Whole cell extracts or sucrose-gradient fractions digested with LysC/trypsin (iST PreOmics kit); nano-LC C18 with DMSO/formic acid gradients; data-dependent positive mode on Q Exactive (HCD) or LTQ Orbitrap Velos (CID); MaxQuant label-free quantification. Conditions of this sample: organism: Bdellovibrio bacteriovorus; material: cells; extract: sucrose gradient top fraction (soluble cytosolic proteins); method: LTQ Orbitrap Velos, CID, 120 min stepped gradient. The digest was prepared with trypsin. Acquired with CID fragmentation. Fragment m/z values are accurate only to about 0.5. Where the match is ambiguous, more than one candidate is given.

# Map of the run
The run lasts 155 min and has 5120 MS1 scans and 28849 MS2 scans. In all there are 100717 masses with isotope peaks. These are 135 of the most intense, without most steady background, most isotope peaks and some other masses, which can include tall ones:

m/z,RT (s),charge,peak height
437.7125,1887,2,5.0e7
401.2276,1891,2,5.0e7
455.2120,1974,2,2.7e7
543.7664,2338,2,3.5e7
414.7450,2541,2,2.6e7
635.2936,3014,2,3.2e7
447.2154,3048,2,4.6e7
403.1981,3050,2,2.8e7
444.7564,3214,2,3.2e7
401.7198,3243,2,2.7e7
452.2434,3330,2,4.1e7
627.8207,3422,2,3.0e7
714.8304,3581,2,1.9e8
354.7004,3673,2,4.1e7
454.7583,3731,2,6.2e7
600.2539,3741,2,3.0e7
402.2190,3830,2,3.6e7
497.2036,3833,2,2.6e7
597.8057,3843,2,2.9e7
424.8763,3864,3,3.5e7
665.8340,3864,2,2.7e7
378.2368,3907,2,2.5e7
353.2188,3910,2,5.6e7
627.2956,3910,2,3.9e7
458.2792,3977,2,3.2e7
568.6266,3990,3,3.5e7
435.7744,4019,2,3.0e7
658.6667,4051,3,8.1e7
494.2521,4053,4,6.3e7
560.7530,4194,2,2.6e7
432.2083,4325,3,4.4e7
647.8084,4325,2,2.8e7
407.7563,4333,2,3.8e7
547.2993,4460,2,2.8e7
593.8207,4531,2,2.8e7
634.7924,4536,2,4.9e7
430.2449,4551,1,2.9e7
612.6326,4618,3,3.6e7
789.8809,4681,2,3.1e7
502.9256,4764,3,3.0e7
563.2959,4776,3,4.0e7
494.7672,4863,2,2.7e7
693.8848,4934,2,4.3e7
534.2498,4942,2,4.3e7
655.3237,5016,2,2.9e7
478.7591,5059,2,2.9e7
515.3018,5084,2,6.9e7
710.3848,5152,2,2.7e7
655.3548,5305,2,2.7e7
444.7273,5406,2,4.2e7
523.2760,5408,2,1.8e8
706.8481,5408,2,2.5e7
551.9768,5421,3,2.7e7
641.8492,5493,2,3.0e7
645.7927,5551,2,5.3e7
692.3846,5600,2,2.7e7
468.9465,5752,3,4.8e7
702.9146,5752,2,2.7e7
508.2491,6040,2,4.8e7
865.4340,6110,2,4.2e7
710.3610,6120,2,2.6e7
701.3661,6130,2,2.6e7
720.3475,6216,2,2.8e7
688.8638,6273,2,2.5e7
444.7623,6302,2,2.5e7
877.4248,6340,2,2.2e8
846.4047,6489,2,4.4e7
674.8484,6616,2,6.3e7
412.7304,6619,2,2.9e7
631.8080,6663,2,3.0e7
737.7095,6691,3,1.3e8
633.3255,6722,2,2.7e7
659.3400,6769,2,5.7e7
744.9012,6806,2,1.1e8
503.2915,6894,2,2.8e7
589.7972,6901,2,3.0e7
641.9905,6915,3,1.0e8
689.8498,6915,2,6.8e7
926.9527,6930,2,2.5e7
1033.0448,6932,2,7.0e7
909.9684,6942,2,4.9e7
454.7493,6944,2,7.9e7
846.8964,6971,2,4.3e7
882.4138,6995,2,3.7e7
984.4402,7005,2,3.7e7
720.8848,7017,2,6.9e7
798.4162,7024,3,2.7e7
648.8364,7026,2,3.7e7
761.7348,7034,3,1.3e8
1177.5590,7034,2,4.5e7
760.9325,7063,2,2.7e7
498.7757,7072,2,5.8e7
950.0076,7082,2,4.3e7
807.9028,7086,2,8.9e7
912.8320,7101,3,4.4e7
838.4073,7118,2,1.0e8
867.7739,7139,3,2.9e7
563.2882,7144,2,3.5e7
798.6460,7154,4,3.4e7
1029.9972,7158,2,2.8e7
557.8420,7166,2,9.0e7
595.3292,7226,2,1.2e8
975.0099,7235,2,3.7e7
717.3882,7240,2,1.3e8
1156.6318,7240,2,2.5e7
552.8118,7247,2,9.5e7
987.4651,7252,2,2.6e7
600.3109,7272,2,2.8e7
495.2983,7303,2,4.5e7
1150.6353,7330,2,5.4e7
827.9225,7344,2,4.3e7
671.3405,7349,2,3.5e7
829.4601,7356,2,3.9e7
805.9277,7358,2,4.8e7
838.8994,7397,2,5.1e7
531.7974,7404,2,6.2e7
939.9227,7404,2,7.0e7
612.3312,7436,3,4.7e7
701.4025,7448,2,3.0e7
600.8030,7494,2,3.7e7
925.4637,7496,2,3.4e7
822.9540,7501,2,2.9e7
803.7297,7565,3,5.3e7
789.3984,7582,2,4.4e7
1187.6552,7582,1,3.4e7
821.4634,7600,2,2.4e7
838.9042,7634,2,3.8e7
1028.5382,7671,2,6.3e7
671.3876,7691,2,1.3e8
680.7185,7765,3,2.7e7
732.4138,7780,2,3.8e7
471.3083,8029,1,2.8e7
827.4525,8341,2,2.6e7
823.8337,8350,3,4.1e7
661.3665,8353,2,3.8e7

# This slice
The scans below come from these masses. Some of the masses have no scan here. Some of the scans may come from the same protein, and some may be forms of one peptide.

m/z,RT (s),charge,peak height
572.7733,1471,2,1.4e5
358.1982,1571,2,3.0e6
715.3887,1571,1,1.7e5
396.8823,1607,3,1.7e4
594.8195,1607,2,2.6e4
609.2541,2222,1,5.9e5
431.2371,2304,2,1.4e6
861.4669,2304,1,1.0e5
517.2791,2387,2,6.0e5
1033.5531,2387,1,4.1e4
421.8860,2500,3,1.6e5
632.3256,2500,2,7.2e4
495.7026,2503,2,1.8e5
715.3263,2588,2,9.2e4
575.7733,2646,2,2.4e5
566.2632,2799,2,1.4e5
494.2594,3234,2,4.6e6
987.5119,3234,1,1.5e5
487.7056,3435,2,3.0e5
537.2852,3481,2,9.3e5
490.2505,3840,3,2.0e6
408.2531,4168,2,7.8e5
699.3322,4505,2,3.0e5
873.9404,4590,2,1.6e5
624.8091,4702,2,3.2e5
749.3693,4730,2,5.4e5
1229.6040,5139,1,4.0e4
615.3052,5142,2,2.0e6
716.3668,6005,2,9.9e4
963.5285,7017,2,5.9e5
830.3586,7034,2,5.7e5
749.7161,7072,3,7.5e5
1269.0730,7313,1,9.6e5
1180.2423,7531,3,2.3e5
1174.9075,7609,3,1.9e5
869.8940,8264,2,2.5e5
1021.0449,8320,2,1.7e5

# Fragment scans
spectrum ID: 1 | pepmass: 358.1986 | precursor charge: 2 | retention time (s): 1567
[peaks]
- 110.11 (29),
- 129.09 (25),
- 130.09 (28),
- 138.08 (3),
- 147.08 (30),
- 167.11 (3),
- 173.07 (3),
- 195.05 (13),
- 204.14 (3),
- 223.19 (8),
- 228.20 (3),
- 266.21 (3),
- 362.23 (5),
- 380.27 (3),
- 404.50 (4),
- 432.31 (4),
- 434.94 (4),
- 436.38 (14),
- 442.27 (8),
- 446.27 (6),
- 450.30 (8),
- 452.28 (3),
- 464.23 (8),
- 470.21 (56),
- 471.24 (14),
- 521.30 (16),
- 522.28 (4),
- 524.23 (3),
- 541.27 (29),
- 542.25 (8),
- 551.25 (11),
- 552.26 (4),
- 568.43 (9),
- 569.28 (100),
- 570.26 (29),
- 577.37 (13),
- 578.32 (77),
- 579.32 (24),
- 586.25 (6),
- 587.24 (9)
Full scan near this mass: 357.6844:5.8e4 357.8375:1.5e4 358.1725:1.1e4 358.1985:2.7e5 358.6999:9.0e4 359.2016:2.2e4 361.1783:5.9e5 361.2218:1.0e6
Matches:
- HGAGFVK 99%
Protein: PilZ domain-containing protein (Bd0760, Q6MPT1)
Annotated peaks:
y1-H2O: 129.09
y1-NH3: 130.09
y1: 147.08
a2: 167.11
b2: 195.05
y2-H2O: 228.20
b3: 266.21
y4: 450.30
b5-H2O: 452.28
b5: 470.21
b5 13C: 471.24
y5: 521.30
y5 13C: 522.28
a6: 541.27
b6-H2O: 551.25
b6-H2O 13C: 552.26
b6: 569.28
b6 13C: 570.26
y6: 578.32
y6 13C: 579.32

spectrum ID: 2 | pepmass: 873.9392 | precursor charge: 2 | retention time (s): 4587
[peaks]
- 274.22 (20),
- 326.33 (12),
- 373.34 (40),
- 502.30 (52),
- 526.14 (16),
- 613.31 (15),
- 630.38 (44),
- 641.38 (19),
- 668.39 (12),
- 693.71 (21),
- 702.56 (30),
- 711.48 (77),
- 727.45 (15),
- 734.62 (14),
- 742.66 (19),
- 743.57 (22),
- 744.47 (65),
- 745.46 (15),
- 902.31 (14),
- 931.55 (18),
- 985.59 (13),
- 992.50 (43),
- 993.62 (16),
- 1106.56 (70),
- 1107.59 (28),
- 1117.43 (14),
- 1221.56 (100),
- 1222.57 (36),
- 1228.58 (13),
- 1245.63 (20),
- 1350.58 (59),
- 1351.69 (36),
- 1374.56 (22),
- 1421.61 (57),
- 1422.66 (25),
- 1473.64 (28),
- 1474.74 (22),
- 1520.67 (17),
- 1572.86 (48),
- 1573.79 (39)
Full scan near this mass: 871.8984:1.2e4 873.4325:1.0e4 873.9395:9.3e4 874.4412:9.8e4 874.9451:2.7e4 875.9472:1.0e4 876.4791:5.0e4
Matches:
- ILVAEDNM(+15.99)TNQEVVR 99%
Protein: Sensory/regulatory protein RpfC (Bd3430, Q6MHV5)
Annotated peaks:
y2: 274.22
b3: 326.33
y3: 373.34
y4: 502.30
y5-NH3 or a6: 613.31
y5: 630.38
b6: 641.38
y12++: 711.48
a7 or y6-NH3: 727.45
y6: 744.47
y6 13C: 745.46
b8: 902.31
b9-H2O: 985.59
y8: 992.50
y8 13C: 993.62
y9: 1106.56
y9 13C: 1107.59
b10: 1117.43
y10: 1221.56
y10 13C: 1222.57
b11-NH3: 1228.58
b11: 1245.63
y11: 1350.58
y11 13C: 1351.69
b12: 1374.56
y12: 1421.61
y12 13C: 1422.66
b13: 1473.64
b13 13C: 1474.74
y13: 1520.67
b14: 1572.86
b14 13C: 1573.79

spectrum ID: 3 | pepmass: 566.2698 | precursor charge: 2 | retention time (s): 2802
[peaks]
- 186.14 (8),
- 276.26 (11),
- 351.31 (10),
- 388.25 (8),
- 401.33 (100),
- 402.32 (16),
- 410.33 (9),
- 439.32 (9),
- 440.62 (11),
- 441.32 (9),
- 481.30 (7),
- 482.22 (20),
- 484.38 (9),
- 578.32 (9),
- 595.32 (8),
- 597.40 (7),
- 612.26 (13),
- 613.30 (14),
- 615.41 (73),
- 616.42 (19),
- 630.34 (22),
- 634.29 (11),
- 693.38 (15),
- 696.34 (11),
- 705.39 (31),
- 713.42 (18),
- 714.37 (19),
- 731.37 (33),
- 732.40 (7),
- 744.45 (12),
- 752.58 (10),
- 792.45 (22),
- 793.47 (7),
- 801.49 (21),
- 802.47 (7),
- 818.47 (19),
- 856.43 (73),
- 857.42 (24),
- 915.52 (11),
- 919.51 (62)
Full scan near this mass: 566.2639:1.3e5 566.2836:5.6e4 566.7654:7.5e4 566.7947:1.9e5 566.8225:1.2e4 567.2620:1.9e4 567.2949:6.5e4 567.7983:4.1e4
Matches:
- DTNGELTPER 99%
Protein: Uncharacterized protein (Bd0868, Q6MPI5)
Annotated peaks:
b4: 388.25
y3: 401.33
y3 13C: 402.32
y4-H2O: 484.38
y5-H2O: 597.40
b6-H2O: 612.26
b6-NH3: 613.30
y5: 615.41
y5 13C: 616.42
b6: 630.34
b7-H2O: 713.42
b7-NH3: 714.37
b7: 731.37
b7 13C: 732.40
y6: 744.45
y7: 801.49
y7 13C: 802.47
y8: 915.52

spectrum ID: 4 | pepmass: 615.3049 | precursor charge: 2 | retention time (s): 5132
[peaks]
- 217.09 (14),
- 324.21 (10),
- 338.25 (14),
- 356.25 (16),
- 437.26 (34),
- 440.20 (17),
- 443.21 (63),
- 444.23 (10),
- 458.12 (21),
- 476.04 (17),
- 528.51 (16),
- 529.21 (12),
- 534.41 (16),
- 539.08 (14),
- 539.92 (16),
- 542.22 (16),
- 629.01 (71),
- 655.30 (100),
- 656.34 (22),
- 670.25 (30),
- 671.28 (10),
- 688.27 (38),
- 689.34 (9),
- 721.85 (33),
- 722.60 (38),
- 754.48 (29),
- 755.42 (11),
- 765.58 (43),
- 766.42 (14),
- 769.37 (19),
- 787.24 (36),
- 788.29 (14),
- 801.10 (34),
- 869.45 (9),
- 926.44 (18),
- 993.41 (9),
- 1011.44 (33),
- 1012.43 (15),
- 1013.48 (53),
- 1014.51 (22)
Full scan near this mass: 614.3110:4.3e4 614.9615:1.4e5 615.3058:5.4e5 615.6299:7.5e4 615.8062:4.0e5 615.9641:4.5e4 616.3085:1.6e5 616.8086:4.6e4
Matches:
- TDSGDVLVSHIS 99%
Protein: PilZ domain-containing protein (Bd0760, Q6MPT1)
Annotated peaks:
b2: 217.09
y3: 356.25
y4: 443.21
y4 13C: 444.23
b5-H2O: 458.12
b5: 476.04
y5: 542.22
y6: 655.30
y6 13C: 656.34
b7-H2O: 670.25
b7-H2O 13C: 671.28
b7: 688.27
b7 13C: 689.34
y7: 754.48
y7 13C: 755.42
b8-H2O: 769.37
b8: 787.24
b8 13C: 788.29
y8: 869.45
y9: 926.44
b10-H2O: 993.41
b10: 1011.44
b10 13C: 1012.43
y10: 1013.48
y10 13C: 1014.51

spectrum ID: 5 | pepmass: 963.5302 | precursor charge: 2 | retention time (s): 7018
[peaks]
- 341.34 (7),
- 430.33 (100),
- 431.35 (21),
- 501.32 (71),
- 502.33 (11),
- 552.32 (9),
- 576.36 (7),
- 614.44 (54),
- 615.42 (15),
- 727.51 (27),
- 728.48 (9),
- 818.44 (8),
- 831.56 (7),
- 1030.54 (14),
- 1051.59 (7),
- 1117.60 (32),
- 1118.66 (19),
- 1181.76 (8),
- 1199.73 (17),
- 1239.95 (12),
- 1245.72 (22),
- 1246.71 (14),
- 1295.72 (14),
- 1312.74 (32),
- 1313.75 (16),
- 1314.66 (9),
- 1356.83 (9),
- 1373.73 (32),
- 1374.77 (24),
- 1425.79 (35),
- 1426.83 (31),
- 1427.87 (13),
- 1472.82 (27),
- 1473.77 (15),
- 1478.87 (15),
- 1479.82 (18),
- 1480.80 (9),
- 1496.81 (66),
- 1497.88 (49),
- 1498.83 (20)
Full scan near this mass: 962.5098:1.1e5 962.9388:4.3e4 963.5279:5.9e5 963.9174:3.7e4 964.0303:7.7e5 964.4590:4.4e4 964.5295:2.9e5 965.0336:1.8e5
Matches:
- QVLIVQQSDGMILAPASR 99%
Protein: FHA domain-containing protein (Bd0472, Q6MQJ4)
Annotated peaks:
b3: 341.34
y4: 430.33
y4 13C: 431.35
y5: 501.32
y5 13C: 502.33
y6: 614.44
y6 13C: 615.42
y7: 727.51
y7 13C: 728.48
y10: 1030.54
b10-NH3: 1051.59
y11: 1117.60
y11 13C: 1118.66
b11-H2O: 1181.76
b11: 1199.73
y12: 1245.72
y12 13C: 1246.71
b12-NH3: 1295.72
b12: 1312.74
b12 13C: 1313.75
y13: 1373.73
y13 13C: 1374.77
b13: 1425.79
b13 13C: 1426.83
y14: 1472.82
y14 13C: 1473.77
b14-H2O: 1478.87
b14-NH3: 1479.82
b14-NH3 13C: 1480.80
b14: 1496.81
b14 13C: 1497.88

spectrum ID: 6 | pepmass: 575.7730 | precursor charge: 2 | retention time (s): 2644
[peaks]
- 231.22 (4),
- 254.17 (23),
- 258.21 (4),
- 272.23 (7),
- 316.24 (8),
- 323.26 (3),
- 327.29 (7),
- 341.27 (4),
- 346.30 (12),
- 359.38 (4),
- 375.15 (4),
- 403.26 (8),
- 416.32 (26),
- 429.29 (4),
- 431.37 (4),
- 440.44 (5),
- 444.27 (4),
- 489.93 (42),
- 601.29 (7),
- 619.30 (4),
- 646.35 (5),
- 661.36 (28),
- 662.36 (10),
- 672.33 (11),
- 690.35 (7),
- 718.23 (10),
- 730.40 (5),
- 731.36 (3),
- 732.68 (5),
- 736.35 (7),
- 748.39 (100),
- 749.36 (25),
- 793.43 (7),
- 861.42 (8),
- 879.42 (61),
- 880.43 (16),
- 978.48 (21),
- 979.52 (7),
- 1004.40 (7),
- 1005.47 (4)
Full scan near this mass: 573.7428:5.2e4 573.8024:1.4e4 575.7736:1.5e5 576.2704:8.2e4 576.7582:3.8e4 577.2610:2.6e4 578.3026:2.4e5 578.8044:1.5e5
Matches:
- ATVMSEADAQK 99%
Protein: Protein glutaminase domain-containing protein (Bd2842, Q6MJD7)
Annotated peaks:
b3-H2O: 254.17
y2-NH3: 258.21
b3: 272.23
y3: 346.30
a4: 375.15
b4: 403.26
y8++: 440.44
y4-NH3: 444.27
y9++: 489.93
b6-H2O: 601.29
b6: 619.30
y6: 661.36
y6 13C: 662.36
b7-H2O: 672.33
b7: 690.35
y7-H2O: 730.40
y7: 748.39
y7 13C: 749.36
y8-H2O: 861.42
y8: 879.42
y8 13C: 880.43
y9: 978.48
y9 13C: 979.52
b10: 1004.40
b10 13C: 1005.47

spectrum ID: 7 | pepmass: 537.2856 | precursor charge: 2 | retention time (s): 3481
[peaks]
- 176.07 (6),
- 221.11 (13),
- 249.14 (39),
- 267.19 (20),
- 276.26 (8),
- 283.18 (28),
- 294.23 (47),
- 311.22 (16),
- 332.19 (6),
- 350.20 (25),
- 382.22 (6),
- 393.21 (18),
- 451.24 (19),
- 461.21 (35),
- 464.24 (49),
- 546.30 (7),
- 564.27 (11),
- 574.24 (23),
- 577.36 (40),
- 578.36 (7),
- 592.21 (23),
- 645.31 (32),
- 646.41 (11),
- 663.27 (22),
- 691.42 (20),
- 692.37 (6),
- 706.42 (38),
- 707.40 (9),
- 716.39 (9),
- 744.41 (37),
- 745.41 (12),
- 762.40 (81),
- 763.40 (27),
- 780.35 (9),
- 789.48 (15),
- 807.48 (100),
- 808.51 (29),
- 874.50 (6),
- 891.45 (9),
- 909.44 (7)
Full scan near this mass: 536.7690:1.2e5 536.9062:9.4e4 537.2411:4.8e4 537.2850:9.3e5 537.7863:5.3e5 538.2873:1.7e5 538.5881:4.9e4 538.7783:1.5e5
Matches:
- EHTEIAVFK 99%
Protein: FHA domain-containing protein (Bd0472, Q6MQJ4)
Annotated peaks:
b2-H2O or b4++: 249.14
b2: 267.19
y2-H2O: 276.26
y2: 294.23
b6-H2O++: 332.19
b3-H2O: 350.20
y3: 393.21
y4: 464.24
y5: 577.36
y5 13C: 578.36
b5-H2O: 592.21
b6-H2O: 663.27
y6: 706.42
y6 13C: 707.40
b7-H2O: 762.40
b7-H2O 13C: 763.40
b7: 780.35
y7-H2O: 789.48
y7: 807.48
y7 13C: 808.51
b8-H2O: 909.44

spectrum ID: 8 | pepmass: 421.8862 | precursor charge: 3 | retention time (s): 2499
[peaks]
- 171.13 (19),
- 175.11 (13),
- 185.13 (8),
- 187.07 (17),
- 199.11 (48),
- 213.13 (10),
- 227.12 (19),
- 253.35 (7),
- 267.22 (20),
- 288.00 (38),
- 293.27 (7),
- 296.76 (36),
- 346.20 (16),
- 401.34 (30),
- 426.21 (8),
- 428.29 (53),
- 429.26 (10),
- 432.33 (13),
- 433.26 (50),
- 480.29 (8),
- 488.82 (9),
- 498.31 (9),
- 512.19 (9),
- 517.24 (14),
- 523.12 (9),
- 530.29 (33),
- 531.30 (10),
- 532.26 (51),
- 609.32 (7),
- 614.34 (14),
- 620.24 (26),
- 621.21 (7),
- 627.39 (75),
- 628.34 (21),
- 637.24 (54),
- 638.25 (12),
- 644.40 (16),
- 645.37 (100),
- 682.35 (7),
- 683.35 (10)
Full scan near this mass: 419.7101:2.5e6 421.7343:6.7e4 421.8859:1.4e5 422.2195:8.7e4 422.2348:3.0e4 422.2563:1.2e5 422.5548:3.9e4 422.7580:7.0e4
Matches:
- SNHSPNPEIIR 99%
Protein: Ubiquinone/menaquinone biosynthesis C-methyltransferase UbiE (ubiE, Q6MHQ3)
Annotated peaks:
y1: 175.11
b2-NH3: 185.13
y2: 288.00
y3: 401.34
b4: 426.21
b8++: 432.33
b9++: 488.82
b5: 523.12
y4: 530.29
y4 13C: 531.30
y9++: 532.26
y5-H2O: 609.32
b6-NH3: 620.24
b6-NH3 13C: 621.21
y5: 627.39
y5 13C: 628.34
b6: 637.24
b6 13C: 638.25

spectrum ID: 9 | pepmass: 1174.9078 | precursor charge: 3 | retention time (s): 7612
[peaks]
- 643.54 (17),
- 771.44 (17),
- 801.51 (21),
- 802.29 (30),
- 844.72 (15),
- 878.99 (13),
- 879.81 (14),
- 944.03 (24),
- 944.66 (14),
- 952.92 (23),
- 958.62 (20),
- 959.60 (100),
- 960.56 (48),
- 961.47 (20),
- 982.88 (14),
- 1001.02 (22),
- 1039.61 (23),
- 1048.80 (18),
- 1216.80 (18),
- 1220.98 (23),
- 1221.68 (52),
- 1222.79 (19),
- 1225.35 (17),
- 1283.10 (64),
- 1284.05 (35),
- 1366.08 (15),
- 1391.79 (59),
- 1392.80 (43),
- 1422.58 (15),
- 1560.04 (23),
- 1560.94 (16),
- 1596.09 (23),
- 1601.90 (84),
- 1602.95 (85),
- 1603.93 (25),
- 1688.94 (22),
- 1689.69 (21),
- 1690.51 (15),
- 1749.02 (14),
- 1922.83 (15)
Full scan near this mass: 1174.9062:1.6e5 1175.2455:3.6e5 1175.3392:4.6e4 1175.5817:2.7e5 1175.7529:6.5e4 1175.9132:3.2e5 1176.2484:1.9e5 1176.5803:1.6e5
Matches:
- EMRPQSVEVDSSTIGASFPIGLFDPNTGEQSVK 90%
Protein: FHA domain-containing protein (Bd0472, Q6MQJ4)
Annotated peaks:
y15++: 801.51
b16++: 844.72
b17-H2O++: 878.99
y9: 959.60
y9 13C: 960.56
y19++: 982.88
b19-H2O++: 1001.02
y11: 1221.68
y11 13C: 1222.79
b23++ or y24-H2O++: 1225.35
b24++: 1283.10
y13: 1391.79
y13 13C: 1392.80
b30++: 1596.09
y15: 1601.90
y15 13C: 1602.95
y16: 1749.02

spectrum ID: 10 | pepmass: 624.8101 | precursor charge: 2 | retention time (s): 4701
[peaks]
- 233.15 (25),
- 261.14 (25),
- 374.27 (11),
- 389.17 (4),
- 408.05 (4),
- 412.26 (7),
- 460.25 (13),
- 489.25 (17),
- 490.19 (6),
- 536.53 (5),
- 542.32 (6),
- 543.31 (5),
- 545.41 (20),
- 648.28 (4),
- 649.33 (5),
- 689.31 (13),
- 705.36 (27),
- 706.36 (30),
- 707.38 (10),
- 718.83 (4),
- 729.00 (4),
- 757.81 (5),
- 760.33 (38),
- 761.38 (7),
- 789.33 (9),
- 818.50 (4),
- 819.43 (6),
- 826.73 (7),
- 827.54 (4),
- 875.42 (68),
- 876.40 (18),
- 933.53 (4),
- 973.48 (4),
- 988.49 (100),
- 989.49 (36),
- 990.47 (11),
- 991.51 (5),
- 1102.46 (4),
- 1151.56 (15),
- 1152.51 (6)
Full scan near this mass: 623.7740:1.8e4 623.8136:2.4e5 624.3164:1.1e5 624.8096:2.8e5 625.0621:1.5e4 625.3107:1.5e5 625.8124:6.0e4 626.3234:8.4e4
Matches:
- PYLDANDAIEK 99%
Protein: Sensory/regulatory protein RpfC (Bd3430, Q6MHV5)
Annotated peaks:
a2: 233.15
b2: 261.14
b3: 374.27
y3: 389.17
y4: 460.25
b4: 489.25
b4 13C: 490.19
b5-H2O: 542.32
y6: 689.31
y7: 760.33
b7: 789.33
y8: 875.42
y8 13C: 876.40
b9: 973.48
y9: 988.49
y9 13C: 989.49
b10: 1102.46
y10: 1151.56
y10 13C: 1152.51

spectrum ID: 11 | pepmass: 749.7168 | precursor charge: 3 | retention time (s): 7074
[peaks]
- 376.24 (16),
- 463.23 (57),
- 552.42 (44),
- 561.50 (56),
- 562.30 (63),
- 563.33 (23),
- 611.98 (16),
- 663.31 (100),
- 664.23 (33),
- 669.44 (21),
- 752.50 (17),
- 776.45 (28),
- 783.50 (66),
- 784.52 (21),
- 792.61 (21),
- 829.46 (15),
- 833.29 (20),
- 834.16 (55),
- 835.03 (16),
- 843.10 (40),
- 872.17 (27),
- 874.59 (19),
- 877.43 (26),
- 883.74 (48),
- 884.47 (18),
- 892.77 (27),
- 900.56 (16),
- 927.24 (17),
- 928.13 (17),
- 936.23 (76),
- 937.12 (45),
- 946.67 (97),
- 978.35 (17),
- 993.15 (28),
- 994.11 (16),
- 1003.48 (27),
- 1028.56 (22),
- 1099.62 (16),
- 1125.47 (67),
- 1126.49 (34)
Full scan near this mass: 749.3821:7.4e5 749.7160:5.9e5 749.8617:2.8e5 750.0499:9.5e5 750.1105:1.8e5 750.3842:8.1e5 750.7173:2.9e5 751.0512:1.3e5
Matches:
- VYLNHSTYFPFTITVSNSR with an M+1 precursor 99%
Protein: PilZ domain-containing protein (Bd0760, Q6MPT1)
Annotated peaks:
b3 or y3: 376.24
y4: 463.23
y10++: 561.50
y5: 562.30
b10++: 611.98
y6: 663.31
y6 13C: 664.23
y7: 776.45
b13-H2O++: 783.50
b13++: 792.61
b14++: 843.10
y8: 877.43
b15++: 892.77
y16++ or b16++: 936.23
b8: 978.35
b17++: 993.15
b9: 1125.47
b9 13C: 1126.49

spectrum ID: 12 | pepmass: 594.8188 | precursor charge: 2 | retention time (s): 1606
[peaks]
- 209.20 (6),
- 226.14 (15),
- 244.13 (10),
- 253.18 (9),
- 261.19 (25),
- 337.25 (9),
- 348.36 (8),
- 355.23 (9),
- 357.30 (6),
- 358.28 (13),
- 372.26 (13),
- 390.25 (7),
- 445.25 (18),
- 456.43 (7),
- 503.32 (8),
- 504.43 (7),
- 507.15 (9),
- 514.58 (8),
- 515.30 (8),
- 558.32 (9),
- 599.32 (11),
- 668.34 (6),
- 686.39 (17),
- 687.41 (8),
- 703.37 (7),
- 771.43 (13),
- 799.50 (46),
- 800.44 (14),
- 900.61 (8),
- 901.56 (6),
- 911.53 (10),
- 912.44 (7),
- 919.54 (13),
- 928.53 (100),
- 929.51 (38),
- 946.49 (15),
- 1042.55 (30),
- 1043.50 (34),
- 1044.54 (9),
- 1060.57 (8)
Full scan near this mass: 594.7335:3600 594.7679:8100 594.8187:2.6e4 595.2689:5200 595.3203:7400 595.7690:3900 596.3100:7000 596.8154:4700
Matches:
- LRSQNSLENK 99%
Protein: PilZ domain-containing protein (Bd0760, Q6MPT1)
Annotated peaks:
y2-NH3: 244.13
b2-NH3: 253.18
y2: 261.19
b3: 357.30
y3-H2O: 372.26
y3: 390.25
y4: 503.32
b5: 599.32
b6-H2O: 668.34
b6: 686.39
a7: 771.43
b7: 799.50
b7 13C: 800.44
a8: 900.61
b8-NH3: 911.53
b8-NH3 13C: 912.44
y8: 919.54
b8: 928.53
b8 13C: 929.51
b9: 1042.55

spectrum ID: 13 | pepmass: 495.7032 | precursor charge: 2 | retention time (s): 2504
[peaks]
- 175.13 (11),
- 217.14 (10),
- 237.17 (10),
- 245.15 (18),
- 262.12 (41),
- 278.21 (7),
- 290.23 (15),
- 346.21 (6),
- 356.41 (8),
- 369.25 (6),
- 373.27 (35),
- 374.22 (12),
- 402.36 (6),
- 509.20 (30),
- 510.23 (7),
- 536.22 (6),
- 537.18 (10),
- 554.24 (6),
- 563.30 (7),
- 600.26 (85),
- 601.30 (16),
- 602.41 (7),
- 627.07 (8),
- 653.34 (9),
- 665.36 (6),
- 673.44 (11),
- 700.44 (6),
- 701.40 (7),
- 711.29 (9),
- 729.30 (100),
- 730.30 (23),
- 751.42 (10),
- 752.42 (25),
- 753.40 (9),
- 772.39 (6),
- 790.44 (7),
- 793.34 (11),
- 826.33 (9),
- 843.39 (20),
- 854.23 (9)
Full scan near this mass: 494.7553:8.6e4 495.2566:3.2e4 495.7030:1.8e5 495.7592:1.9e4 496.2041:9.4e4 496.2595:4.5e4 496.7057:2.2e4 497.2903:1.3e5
Matches:
- FNEYM(+15.99)DR 99%
Protein: FHA domain-containing protein (Bd0472, Q6MQJ4)
Annotated peaks:
y1: 175.13
b2-NH3: 245.15
b2: 262.12
y2: 290.23
b3-H2O: 373.27
b4-H2O: 536.22
b4-NH3: 537.18
b4: 554.24
y4: 600.26
y4 13C: 601.30
b5: 701.40
y5-H2O: 711.29
y5: 729.30
y5 13C: 730.30
y6-NH3: 826.33
y6: 843.39

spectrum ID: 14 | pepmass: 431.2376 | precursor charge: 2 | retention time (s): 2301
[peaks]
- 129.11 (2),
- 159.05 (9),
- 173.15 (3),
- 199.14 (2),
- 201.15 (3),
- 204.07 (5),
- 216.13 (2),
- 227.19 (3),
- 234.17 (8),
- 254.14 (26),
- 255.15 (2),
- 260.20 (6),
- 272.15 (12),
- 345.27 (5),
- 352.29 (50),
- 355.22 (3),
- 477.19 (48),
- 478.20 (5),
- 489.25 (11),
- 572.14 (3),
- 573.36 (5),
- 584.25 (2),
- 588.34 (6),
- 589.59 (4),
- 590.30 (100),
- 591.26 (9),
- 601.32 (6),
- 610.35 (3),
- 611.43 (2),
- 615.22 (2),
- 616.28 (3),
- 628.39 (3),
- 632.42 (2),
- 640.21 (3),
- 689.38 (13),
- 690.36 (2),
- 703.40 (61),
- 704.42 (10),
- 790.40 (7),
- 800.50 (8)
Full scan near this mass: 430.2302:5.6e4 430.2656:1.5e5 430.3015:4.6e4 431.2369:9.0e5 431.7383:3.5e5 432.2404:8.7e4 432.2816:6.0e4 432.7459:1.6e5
Matches:
- ASIINESK 99%
Protein: FHA domain-containing protein (Bd0472, Q6MQJ4)
Annotated peaks:
y1-H2O: 129.11
b2: 159.05
y2-H2O: 216.13
y2: 234.17
b3-H2O: 254.14
b3: 272.15
y6++: 352.29
y4: 477.19
y4 13C: 478.20
y5-NH3: 573.36
y5: 590.30
y5 13C: 591.26
b6-H2O: 610.35
b6: 628.39
y6: 703.40
y6 13C: 704.42
y7: 790.40

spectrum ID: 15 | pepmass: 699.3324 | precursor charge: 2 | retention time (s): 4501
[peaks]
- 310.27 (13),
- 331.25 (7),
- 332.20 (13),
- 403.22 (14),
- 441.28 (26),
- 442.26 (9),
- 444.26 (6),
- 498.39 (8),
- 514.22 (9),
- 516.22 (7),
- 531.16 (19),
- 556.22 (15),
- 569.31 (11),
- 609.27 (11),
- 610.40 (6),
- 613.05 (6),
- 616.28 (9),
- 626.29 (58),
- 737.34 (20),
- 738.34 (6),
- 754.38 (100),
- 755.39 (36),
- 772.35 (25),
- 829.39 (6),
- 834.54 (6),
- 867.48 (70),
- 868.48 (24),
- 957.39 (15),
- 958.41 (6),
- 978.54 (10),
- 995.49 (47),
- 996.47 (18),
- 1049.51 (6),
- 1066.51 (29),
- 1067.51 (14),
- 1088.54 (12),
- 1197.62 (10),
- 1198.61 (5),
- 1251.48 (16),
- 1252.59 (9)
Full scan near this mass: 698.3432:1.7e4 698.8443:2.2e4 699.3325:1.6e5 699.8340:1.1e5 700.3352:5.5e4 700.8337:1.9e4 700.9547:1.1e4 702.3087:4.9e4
Matches:
- AEMAQLQGQMYK 50%
- AEMAQIQGQMYK 50%
The I/L forms fit the peaks equally well.
Protein: FHA domain-containing protein (Bd0472, Q6MQJ4)
Annotated peaks (first sequence):
y2: 310.27
b3: 332.20
b4: 403.22
y3: 441.28
y3 13C: 442.26
y8++: 498.39
b5-NH3: 514.22
b5: 531.16
y4: 569.31
y5-NH3: 609.27
y5: 626.29
y6-NH3: 737.34
y6-NH3 13C: 738.34
y6: 754.38
y6 13C: 755.39
b7: 772.35
b8: 829.39
y7: 867.48
y7 13C: 868.48
b9: 957.39
b9 13C: 958.41
y8-NH3: 978.54
y8: 995.49
y8 13C: 996.47
y9-NH3: 1049.51
y9: 1066.51
y9 13C: 1067.51
b10: 1088.54
y10: 1197.62
y10 13C: 1198.61
b11: 1251.48
b11 13C: 1252.59

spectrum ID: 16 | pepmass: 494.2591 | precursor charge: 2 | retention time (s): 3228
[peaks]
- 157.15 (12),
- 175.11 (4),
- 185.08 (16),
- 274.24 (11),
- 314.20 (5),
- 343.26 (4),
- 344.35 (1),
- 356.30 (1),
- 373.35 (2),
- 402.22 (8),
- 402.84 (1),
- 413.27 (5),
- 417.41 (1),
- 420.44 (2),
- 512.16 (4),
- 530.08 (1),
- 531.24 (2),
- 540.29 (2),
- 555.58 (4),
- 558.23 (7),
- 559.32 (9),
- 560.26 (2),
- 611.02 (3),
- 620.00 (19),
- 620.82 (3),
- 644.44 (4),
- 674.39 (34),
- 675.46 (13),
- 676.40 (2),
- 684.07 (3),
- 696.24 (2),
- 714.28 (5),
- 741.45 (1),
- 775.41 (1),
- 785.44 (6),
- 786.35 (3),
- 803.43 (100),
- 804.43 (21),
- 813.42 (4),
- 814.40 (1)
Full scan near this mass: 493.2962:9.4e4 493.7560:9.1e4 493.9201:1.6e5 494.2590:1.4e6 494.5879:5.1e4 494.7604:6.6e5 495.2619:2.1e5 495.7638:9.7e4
Matches:
- AIEDEGVVR 99%
Protein: PilZ domain-containing protein (Bd0760, Q6MPT1)
Annotated peaks:
a2 or y1-H2O: 157.15
y1: 175.11
b2: 185.08
y2: 274.24
b3: 314.20
y7++: 402.22
y4-NH3: 413.27
b5: 558.23
y5: 559.32
y5 13C: 560.26
y6: 674.39
y6 13C: 675.46
b7: 714.28
y7: 803.43
y7 13C: 804.43
b8: 813.42
b8 13C: 814.40

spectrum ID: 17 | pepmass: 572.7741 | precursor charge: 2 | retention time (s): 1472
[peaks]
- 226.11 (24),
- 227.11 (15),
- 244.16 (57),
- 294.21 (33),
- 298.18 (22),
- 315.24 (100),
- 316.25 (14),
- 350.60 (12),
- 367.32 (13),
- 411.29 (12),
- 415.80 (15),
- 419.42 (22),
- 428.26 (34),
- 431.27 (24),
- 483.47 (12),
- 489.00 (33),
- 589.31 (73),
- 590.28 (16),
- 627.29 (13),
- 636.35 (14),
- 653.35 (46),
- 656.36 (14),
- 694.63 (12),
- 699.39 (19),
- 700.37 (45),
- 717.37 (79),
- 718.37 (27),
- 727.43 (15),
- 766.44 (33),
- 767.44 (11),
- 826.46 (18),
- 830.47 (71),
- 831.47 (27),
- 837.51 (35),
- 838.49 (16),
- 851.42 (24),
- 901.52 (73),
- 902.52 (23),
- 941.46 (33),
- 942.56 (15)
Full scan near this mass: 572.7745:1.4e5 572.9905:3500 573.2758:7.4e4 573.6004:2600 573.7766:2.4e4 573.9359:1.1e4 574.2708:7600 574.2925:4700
Matches:
- NEALQASHM(+15.99)K 99%
Protein: Sensory/regulatory protein RpfC (Bd3430, Q6MHV5)
Annotated peaks:
b2-H2O: 226.11
b2: 244.16
y2: 294.21
b3-NH3: 298.18
b3: 315.24
b4-NH3: 411.29
y7++: 415.80
b4: 428.26
y3: 431.27
y5: 589.31
y5 13C: 590.28
b6: 627.29
y6-H2O: 699.39
y6: 717.37
y6 13C: 718.37
y7: 830.47
y7 13C: 831.47
b8: 851.42
y8: 901.52
y8 13C: 902.52

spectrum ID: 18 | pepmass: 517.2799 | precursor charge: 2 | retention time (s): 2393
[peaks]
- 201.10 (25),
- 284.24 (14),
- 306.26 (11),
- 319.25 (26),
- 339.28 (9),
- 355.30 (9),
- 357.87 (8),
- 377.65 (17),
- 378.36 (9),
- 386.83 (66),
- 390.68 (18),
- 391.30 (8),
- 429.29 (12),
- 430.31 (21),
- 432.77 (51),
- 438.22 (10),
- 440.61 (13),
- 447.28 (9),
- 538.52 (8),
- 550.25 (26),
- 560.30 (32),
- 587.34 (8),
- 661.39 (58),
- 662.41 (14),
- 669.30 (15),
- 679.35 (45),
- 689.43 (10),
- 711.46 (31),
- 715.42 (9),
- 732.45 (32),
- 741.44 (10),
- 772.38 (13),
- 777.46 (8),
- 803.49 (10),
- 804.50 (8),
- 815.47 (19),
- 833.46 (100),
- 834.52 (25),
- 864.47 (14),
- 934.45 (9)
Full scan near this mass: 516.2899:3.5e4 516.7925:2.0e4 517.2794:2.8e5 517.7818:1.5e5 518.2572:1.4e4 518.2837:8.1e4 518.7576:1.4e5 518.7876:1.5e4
Matches:
- VTTATLQGDK 99%
Protein: Protein glutaminase domain-containing protein (Bd2842, Q6MJD7)
Annotated peaks:
b2: 201.10
b3-H2O: 284.24
y3: 319.25
b4-H2O: 355.30
y7-H2O++: 357.87
y4-H2O: 429.29
y4-NH3: 430.31
y4: 447.28
y5: 560.30
b6: 587.34
y6: 661.39
y6 13C: 662.41
b7: 715.42
y7: 732.45
b8: 772.38
y8-H2O: 815.47
y8: 833.46
y8 13C: 834.52
y9: 934.45

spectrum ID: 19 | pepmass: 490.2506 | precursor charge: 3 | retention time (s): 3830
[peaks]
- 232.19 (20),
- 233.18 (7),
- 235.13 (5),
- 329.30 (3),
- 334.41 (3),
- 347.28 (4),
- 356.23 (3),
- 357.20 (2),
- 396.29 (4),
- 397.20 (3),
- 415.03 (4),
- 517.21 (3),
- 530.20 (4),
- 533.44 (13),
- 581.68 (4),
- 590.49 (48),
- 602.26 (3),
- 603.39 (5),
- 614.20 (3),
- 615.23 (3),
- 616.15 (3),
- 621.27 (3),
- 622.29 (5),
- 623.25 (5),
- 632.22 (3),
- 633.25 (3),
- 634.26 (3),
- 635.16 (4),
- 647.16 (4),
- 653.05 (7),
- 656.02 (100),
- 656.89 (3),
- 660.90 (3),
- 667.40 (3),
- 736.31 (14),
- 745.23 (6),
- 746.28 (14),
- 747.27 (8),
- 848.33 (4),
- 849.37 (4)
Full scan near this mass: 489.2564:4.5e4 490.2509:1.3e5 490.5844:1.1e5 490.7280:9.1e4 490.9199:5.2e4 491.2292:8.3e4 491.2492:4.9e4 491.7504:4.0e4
Matches:
- GTMNDVALHHFVK 90%
Protein: PilZ domain-containing protein (Bd0760, Q6MPT1)
Annotated peaks:
y9++: 533.44
y10++: 590.49
y11++: 656.02
y5: 667.40

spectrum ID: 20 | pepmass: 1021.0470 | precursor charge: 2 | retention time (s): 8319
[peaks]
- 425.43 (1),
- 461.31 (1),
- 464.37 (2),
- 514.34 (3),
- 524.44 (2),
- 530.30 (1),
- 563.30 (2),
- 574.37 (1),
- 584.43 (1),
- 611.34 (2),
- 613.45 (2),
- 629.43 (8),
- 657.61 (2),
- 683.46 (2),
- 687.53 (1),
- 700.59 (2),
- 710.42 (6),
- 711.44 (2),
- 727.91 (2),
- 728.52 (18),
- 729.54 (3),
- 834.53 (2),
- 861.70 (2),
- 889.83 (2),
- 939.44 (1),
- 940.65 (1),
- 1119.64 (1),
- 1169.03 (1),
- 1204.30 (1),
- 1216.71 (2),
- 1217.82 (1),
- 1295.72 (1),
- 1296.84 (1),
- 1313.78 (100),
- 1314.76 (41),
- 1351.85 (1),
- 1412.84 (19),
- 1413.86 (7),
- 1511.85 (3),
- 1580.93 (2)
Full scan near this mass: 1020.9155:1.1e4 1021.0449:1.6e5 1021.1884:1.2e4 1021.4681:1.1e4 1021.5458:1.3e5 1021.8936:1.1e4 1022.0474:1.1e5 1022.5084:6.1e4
Matches:
- DFGPLVVPPGEVFLLGDNR 99%
Protein: Signal peptidase I (lepB, Q6MPJ9)
Annotated peaks:
y4: 461.31
y5: 574.37
b6: 629.43
y12++: 657.61
a7: 700.59
b7-H2O: 710.42
b7-H2O 13C: 711.44
b7: 728.52
b7 13C: 729.54
y7: 834.53
y11: 1216.71
y11 13C: 1217.82
y12: 1313.78
y12 13C: 1314.76
y13: 1412.84
y13 13C: 1413.86
y14: 1511.85
b15: 1580.93

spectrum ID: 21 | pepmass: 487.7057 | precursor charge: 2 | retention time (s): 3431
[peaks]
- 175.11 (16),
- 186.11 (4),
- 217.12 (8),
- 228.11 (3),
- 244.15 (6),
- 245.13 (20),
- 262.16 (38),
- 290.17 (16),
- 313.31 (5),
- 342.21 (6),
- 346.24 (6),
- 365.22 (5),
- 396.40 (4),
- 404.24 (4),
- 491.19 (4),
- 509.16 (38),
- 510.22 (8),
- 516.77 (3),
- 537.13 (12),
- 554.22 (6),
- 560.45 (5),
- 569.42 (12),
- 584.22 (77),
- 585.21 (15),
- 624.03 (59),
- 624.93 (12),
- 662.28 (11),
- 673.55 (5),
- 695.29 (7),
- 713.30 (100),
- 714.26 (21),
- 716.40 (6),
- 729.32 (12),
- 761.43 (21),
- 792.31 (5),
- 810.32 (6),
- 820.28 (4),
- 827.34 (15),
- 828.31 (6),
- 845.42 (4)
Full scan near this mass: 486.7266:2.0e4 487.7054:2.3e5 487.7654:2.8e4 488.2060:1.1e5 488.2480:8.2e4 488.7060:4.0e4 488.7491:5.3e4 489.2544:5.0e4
Compared with scan 13, the neutral mass is about 16.00 Da lighter. Recurring here: that scan's b2, b4, y1 and y2. Shifted by that mass: scan 13's y4 to 584.22, y5 to 713.30, y6 to 827.34.
Matches:
- FNEYMDR 99%
Protein: FHA domain-containing protein (Bd0472, Q6MQJ4)
Annotated peaks:
y1: 175.11
b2-H2O: 244.15
b2-NH3: 245.13
b2: 262.16
y2: 290.17
y3-NH3: 404.24
b4-NH3: 537.13
b4: 554.22
y4: 584.22
y4 13C: 585.21
y5-H2O: 695.29
y5: 713.30
y5 13C: 714.26
y6-NH3: 810.32
y6: 827.34
y6 13C: 828.31

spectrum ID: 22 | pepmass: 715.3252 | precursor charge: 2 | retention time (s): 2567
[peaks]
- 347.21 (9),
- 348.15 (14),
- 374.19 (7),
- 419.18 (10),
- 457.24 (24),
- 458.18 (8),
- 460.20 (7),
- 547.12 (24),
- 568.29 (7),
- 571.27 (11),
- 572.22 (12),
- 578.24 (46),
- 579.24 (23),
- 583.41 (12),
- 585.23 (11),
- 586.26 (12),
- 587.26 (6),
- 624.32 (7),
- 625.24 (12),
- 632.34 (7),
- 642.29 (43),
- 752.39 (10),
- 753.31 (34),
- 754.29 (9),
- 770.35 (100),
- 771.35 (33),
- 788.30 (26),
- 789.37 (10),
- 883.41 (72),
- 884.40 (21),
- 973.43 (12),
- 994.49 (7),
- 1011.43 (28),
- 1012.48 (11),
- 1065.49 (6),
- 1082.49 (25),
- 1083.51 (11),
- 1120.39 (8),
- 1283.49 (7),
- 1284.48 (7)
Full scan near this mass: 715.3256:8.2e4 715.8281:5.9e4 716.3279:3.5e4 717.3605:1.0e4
Matches:
- AEM(+15.99)AQLQGQM(+15.99)YK 50%
- AEM(+15.99)AQIQGQM(+15.99)YK 50%
The I/L forms fit the peaks equally well.
Protein: FHA domain-containing protein (Bd0472, Q6MQJ4)
Annotated peaks (first sequence):
b3: 348.15
b4: 419.18
y3: 457.24
y3 13C: 458.18
b5: 547.12
y4-NH3: 568.29
y4: 585.23
y5-H2O: 624.32
y5-NH3: 625.24
a6: 632.34
y5: 642.29
y6-NH3: 753.31
y6-NH3 13C: 754.29
y6: 770.35
y6 13C: 771.35
b7: 788.30
b7 13C: 789.37
y7: 883.41
y7 13C: 884.40
b9: 973.43
y8-NH3: 994.49
y8: 1011.43
y8 13C: 1012.48
y9-NH3: 1065.49
y9: 1082.49
y9 13C: 1083.51
b10: 1120.39
b11: 1283.49
b11 13C: 1284.48

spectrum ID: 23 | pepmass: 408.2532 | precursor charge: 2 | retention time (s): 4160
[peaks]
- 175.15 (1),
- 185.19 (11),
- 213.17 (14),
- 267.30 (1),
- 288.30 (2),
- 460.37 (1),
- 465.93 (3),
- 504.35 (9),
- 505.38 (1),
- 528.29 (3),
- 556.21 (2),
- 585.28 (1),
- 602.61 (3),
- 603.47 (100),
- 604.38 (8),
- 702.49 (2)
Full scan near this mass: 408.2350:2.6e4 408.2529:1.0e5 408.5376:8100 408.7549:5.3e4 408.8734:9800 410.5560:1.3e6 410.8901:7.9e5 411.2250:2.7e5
Matches:
- IVVTDLR 99%
Protein: FHA domain-containing protein (Bd0472, Q6MQJ4)
Annotated peaks:
y1: 175.15
a2: 185.19
b2: 213.17
y2: 288.30
y4: 504.35
y4 13C: 505.38
b5: 528.29
y5: 603.47
y5 13C: 604.38

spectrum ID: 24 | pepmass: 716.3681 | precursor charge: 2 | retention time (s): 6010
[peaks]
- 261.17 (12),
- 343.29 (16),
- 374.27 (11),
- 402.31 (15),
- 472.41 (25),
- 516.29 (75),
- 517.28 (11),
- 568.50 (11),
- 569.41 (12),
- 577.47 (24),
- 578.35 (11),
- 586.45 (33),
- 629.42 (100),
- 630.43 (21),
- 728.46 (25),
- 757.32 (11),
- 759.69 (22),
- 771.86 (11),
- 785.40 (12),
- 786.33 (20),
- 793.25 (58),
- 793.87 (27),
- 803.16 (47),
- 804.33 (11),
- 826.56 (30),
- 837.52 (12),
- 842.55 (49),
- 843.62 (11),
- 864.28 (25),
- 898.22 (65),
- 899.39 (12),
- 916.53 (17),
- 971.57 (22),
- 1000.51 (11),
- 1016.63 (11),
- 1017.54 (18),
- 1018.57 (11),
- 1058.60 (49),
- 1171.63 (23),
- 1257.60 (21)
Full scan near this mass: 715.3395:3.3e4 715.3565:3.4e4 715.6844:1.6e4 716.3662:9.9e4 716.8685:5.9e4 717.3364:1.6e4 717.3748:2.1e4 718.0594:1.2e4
Matches:
- MEISENVINQVR 99%
Protein: Sensory/regulatory protein RpfC (Bd3430, Q6MHV5)
Annotated peaks:
b2: 261.17
b3: 374.27
y3: 402.31
y4: 516.29
y4 13C: 517.28
y10-H2O++: 577.47
y10++: 586.45
y5: 629.42
y5 13C: 630.43
y6: 728.46
b7-H2O: 785.40
b7-NH3: 786.33
y7: 842.55
y7 13C: 843.62
b8: 916.53
y8: 971.57
y9: 1058.60
y10: 1171.63
b11: 1257.60

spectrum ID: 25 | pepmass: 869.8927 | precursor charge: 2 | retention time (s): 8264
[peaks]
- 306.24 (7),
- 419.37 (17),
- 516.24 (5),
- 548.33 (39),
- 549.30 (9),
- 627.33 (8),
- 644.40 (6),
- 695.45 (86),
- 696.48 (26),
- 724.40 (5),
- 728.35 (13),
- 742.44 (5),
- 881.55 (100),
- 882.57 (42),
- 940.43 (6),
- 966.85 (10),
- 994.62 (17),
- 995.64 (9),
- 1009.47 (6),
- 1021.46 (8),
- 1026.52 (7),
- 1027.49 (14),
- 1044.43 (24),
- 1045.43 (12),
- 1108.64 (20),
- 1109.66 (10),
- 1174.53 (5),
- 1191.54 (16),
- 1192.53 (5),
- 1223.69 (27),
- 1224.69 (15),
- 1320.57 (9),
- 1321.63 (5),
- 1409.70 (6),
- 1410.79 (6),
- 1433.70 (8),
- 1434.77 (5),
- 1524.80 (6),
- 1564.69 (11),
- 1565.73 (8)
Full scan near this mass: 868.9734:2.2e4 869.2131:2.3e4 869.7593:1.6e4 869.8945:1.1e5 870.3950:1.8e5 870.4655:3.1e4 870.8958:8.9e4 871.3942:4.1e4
Matches:
- DVDGEDNLWFELMR 99%
Protein: Protein glutaminase domain-containing protein (Bd2842, Q6MJD7)
Annotated peaks:
y2: 306.24
y3: 419.37
b5: 516.24
y4: 548.33
y4 13C: 549.30
y5: 695.45
y5 13C: 696.48
b7-NH3: 728.35
y6: 881.55
y6 13C: 882.57
y7: 994.62
y7 13C: 995.64
b9-H2O: 1026.52
b9-NH3: 1027.49
b9: 1044.43
b9 13C: 1045.43
y8: 1108.64
y8 13C: 1109.66
b10-NH3: 1174.53
b10: 1191.54
b10 13C: 1192.53
y9: 1223.69
y9 13C: 1224.69
b11: 1320.57
b11 13C: 1321.63
y11: 1409.70
y11 13C: 1410.79
b12: 1433.70
b12 13C: 1434.77
y12: 1524.80
b13: 1564.69
b13 13C: 1565.73

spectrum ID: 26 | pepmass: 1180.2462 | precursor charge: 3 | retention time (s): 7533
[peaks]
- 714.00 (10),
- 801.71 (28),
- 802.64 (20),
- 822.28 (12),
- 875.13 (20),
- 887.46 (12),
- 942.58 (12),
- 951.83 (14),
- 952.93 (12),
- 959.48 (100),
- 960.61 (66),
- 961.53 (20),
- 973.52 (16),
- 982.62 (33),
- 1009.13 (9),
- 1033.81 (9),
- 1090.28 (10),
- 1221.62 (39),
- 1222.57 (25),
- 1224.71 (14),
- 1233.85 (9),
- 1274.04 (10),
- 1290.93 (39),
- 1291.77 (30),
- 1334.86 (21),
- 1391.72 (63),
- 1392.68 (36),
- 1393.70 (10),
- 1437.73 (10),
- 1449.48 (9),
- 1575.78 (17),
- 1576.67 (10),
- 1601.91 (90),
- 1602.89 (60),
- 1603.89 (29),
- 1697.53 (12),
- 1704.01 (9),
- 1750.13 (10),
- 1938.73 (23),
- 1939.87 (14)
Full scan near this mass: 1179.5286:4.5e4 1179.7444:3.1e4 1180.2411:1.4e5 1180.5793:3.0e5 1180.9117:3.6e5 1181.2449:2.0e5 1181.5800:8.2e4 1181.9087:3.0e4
Compared with scan 9, the neutral mass is about 16.02 Da heavier. Recurring here: scan 9's y9, y11, y13, y15, y15++ and y19++. Moved by the same mass, divided by the ion's charge: that scan's b24++ to 1290.93.
Matches:
- EM(+15.99)RPQSVEVDSSTIGASFPIGLFDPNTGEQSVK 90%
Protein: FHA domain-containing protein (Bd0472, Q6MQJ4)
Annotated peaks:
y15++: 801.71
y16++: 875.13
y9-NH3: 942.58
y9: 959.48
y9 13C: 960.61
b8: 973.52
y19++: 982.62
b19-H2O++: 1009.13
y11: 1221.62
y11 13C: 1222.57
b24++: 1290.93
y12: 1334.86
y13: 1391.72
y13 13C: 1392.68
b27-H2O++: 1437.73
b14: 1575.78
b14 13C: 1576.67
y15: 1601.91
y15 13C: 1602.89

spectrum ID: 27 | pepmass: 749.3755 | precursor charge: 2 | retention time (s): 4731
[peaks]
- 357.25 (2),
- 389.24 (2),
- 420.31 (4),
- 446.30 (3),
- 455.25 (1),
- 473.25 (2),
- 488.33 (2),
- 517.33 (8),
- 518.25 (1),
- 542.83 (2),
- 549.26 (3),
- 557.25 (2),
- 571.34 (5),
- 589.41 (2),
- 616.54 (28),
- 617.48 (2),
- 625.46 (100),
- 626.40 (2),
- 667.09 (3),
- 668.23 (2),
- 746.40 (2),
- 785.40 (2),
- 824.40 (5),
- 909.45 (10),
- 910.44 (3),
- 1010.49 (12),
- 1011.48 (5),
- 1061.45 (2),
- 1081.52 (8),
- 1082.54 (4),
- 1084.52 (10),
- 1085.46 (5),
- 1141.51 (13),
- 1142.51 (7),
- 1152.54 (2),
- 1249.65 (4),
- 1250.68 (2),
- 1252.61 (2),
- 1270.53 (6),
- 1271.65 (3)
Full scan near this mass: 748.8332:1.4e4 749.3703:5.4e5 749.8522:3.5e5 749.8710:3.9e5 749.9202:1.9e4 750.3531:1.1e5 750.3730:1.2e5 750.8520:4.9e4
Matches:
- FTPAATYNDAGTIR 99%
Protein: Protein glutaminase domain-containing protein (Bd2842, Q6MJD7)
Annotated peaks:
y4: 446.30
b5: 488.33
y5: 517.33
y5 13C: 518.25
b6-H2O: 571.34
b6: 589.41
y12-H2O++: 616.54
y12++: 625.46
y8: 909.45
y8 13C: 910.44
y9: 1010.49
y9 13C: 1011.48
y12: 1249.65
y12 13C: 1250.68

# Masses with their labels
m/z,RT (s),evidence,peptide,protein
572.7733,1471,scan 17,NEALQASHM(+15.99)K,Sensory/regulatory protein RpfC (Q6MHV5)
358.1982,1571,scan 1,HGAGFVK,PilZ domain-containing protein (Q6MPT1)
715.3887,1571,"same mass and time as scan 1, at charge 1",HGAGFVK,PilZ domain-containing protein (Q6MPT1)
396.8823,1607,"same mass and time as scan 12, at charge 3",LRSQNSLENK,PilZ domain-containing protein (Q6MPT1)
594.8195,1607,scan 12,LRSQNSLENK,PilZ domain-containing protein (Q6MPT1)
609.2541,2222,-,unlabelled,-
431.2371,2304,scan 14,ASIINESK,FHA domain-containing protein (Q6MQJ4)
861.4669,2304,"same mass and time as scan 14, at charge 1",ASIINESK,FHA domain-containing protein (Q6MQJ4)
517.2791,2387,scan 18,VTTATLQGDK,Protein glutaminase domain-containing protein (Q6MJD7)
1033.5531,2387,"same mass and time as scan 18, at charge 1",VTTATLQGDK,Protein glutaminase domain-containing protein (Q6MJD7)
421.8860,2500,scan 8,SNHSPNPEIIR,ubiE
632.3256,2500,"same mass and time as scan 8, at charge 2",SNHSPNPEIIR,ubiE
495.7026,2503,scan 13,FNEYM(+15.99)DR,FHA domain-containing protein (Q6MQJ4)
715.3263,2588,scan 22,AEM(+15.99)AQLQGQM(+15.99)YK (I or L uncertain),FHA domain-containing protein (Q6MQJ4)
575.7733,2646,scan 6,ATVMSEADAQK,Protein glutaminase domain-containing protein (Q6MJD7)
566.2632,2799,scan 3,DTNGELTPER,Uncharacterized protein (Q6MPI5)
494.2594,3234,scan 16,AIEDEGVVR,PilZ domain-containing protein (Q6MPT1)
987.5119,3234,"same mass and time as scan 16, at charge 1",AIEDEGVVR,PilZ domain-containing protein (Q6MPT1)
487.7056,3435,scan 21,FNEYMDR,FHA domain-containing protein (Q6MQJ4)
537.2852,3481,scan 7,EHTEIAVFK,FHA domain-containing protein (Q6MQJ4)
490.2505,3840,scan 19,GTMNDVALHHFVK,PilZ domain-containing protein (Q6MPT1)
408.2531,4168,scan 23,IVVTDLR,FHA domain-containing protein (Q6MQJ4)
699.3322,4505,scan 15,AEMAQLQGQMYK (I or L uncertain),FHA domain-containing protein (Q6MQJ4)
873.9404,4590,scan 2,ILVAEDNM(+15.99)TNQEVVR,Sensory/regulatory protein RpfC (Q6MHV5)
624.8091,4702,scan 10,PYLDANDAIEK,Sensory/regulatory protein RpfC (Q6MHV5)
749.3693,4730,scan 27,FTPAATYNDAGTIR,Protein glutaminase domain-containing protein (Q6MJD7)
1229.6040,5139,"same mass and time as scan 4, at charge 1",TDSGDVLVSHIS,PilZ domain-containing protein (Q6MPT1)
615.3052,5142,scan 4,TDSGDVLVSHIS,PilZ domain-containing protein (Q6MPT1)
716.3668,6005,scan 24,MEISENVINQVR,Sensory/regulatory protein RpfC (Q6MHV5)
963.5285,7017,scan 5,QVLIVQQSDGMILAPASR,FHA domain-containing protein (Q6MQJ4)
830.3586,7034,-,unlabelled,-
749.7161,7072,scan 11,VYLNHSTYFPFTITVSNSR with an M+1 precursor,PilZ domain-containing protein (Q6MPT1)
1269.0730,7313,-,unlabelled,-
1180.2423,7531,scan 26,EM(+15.99)RPQSVEVDSSTIGASFPIGLFDPNTGEQSVK,FHA domain-containing protein (Q6MQJ4)
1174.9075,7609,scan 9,EMRPQSVEVDSSTIGASFPIGLFDPNTGEQSVK,FHA domain-containing protein (Q6MQJ4)
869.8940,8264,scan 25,DVDGEDNLWFELMR,Protein glutaminase domain-containing protein (Q6MJD7)
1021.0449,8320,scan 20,DFGPLVVPPGEVFLLGDNR,lepB

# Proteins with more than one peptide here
- Scans 1, 4, 11, 12, 16 and 19: 6 peptides of PilZ domain-containing protein (Bd0760, Q6MPT1). These scans cover residues 11-20, 100-147 and 158-169 of its 169 residues.
- Scans 2, 10, 17 and 24: 4 peptides of Sensory/regulatory protein RpfC (Bd3430, Q6MHV5). These scans cover residues 80-90, 120-131, 224-233 and 485-499 of its 734 residues.
- Scans 5, 7, 9, 13, 14, 15, 21, 22, 23 and 26: 7 peptides of FHA domain-containing protein (Bd0472, Q6MQJ4). These scans cover residues 43-51, 54-60, 177-183, 227-234, 273-290, 306-338 and 482-493 of its 557 residues.
- Scans 6, 18, 25 and 27: 4 peptides of Protein glutaminase domain-containing protein (Bd2842, Q6MJD7). These scans cover residues 65-85, 204-217 and 242-255 of its 267 residues.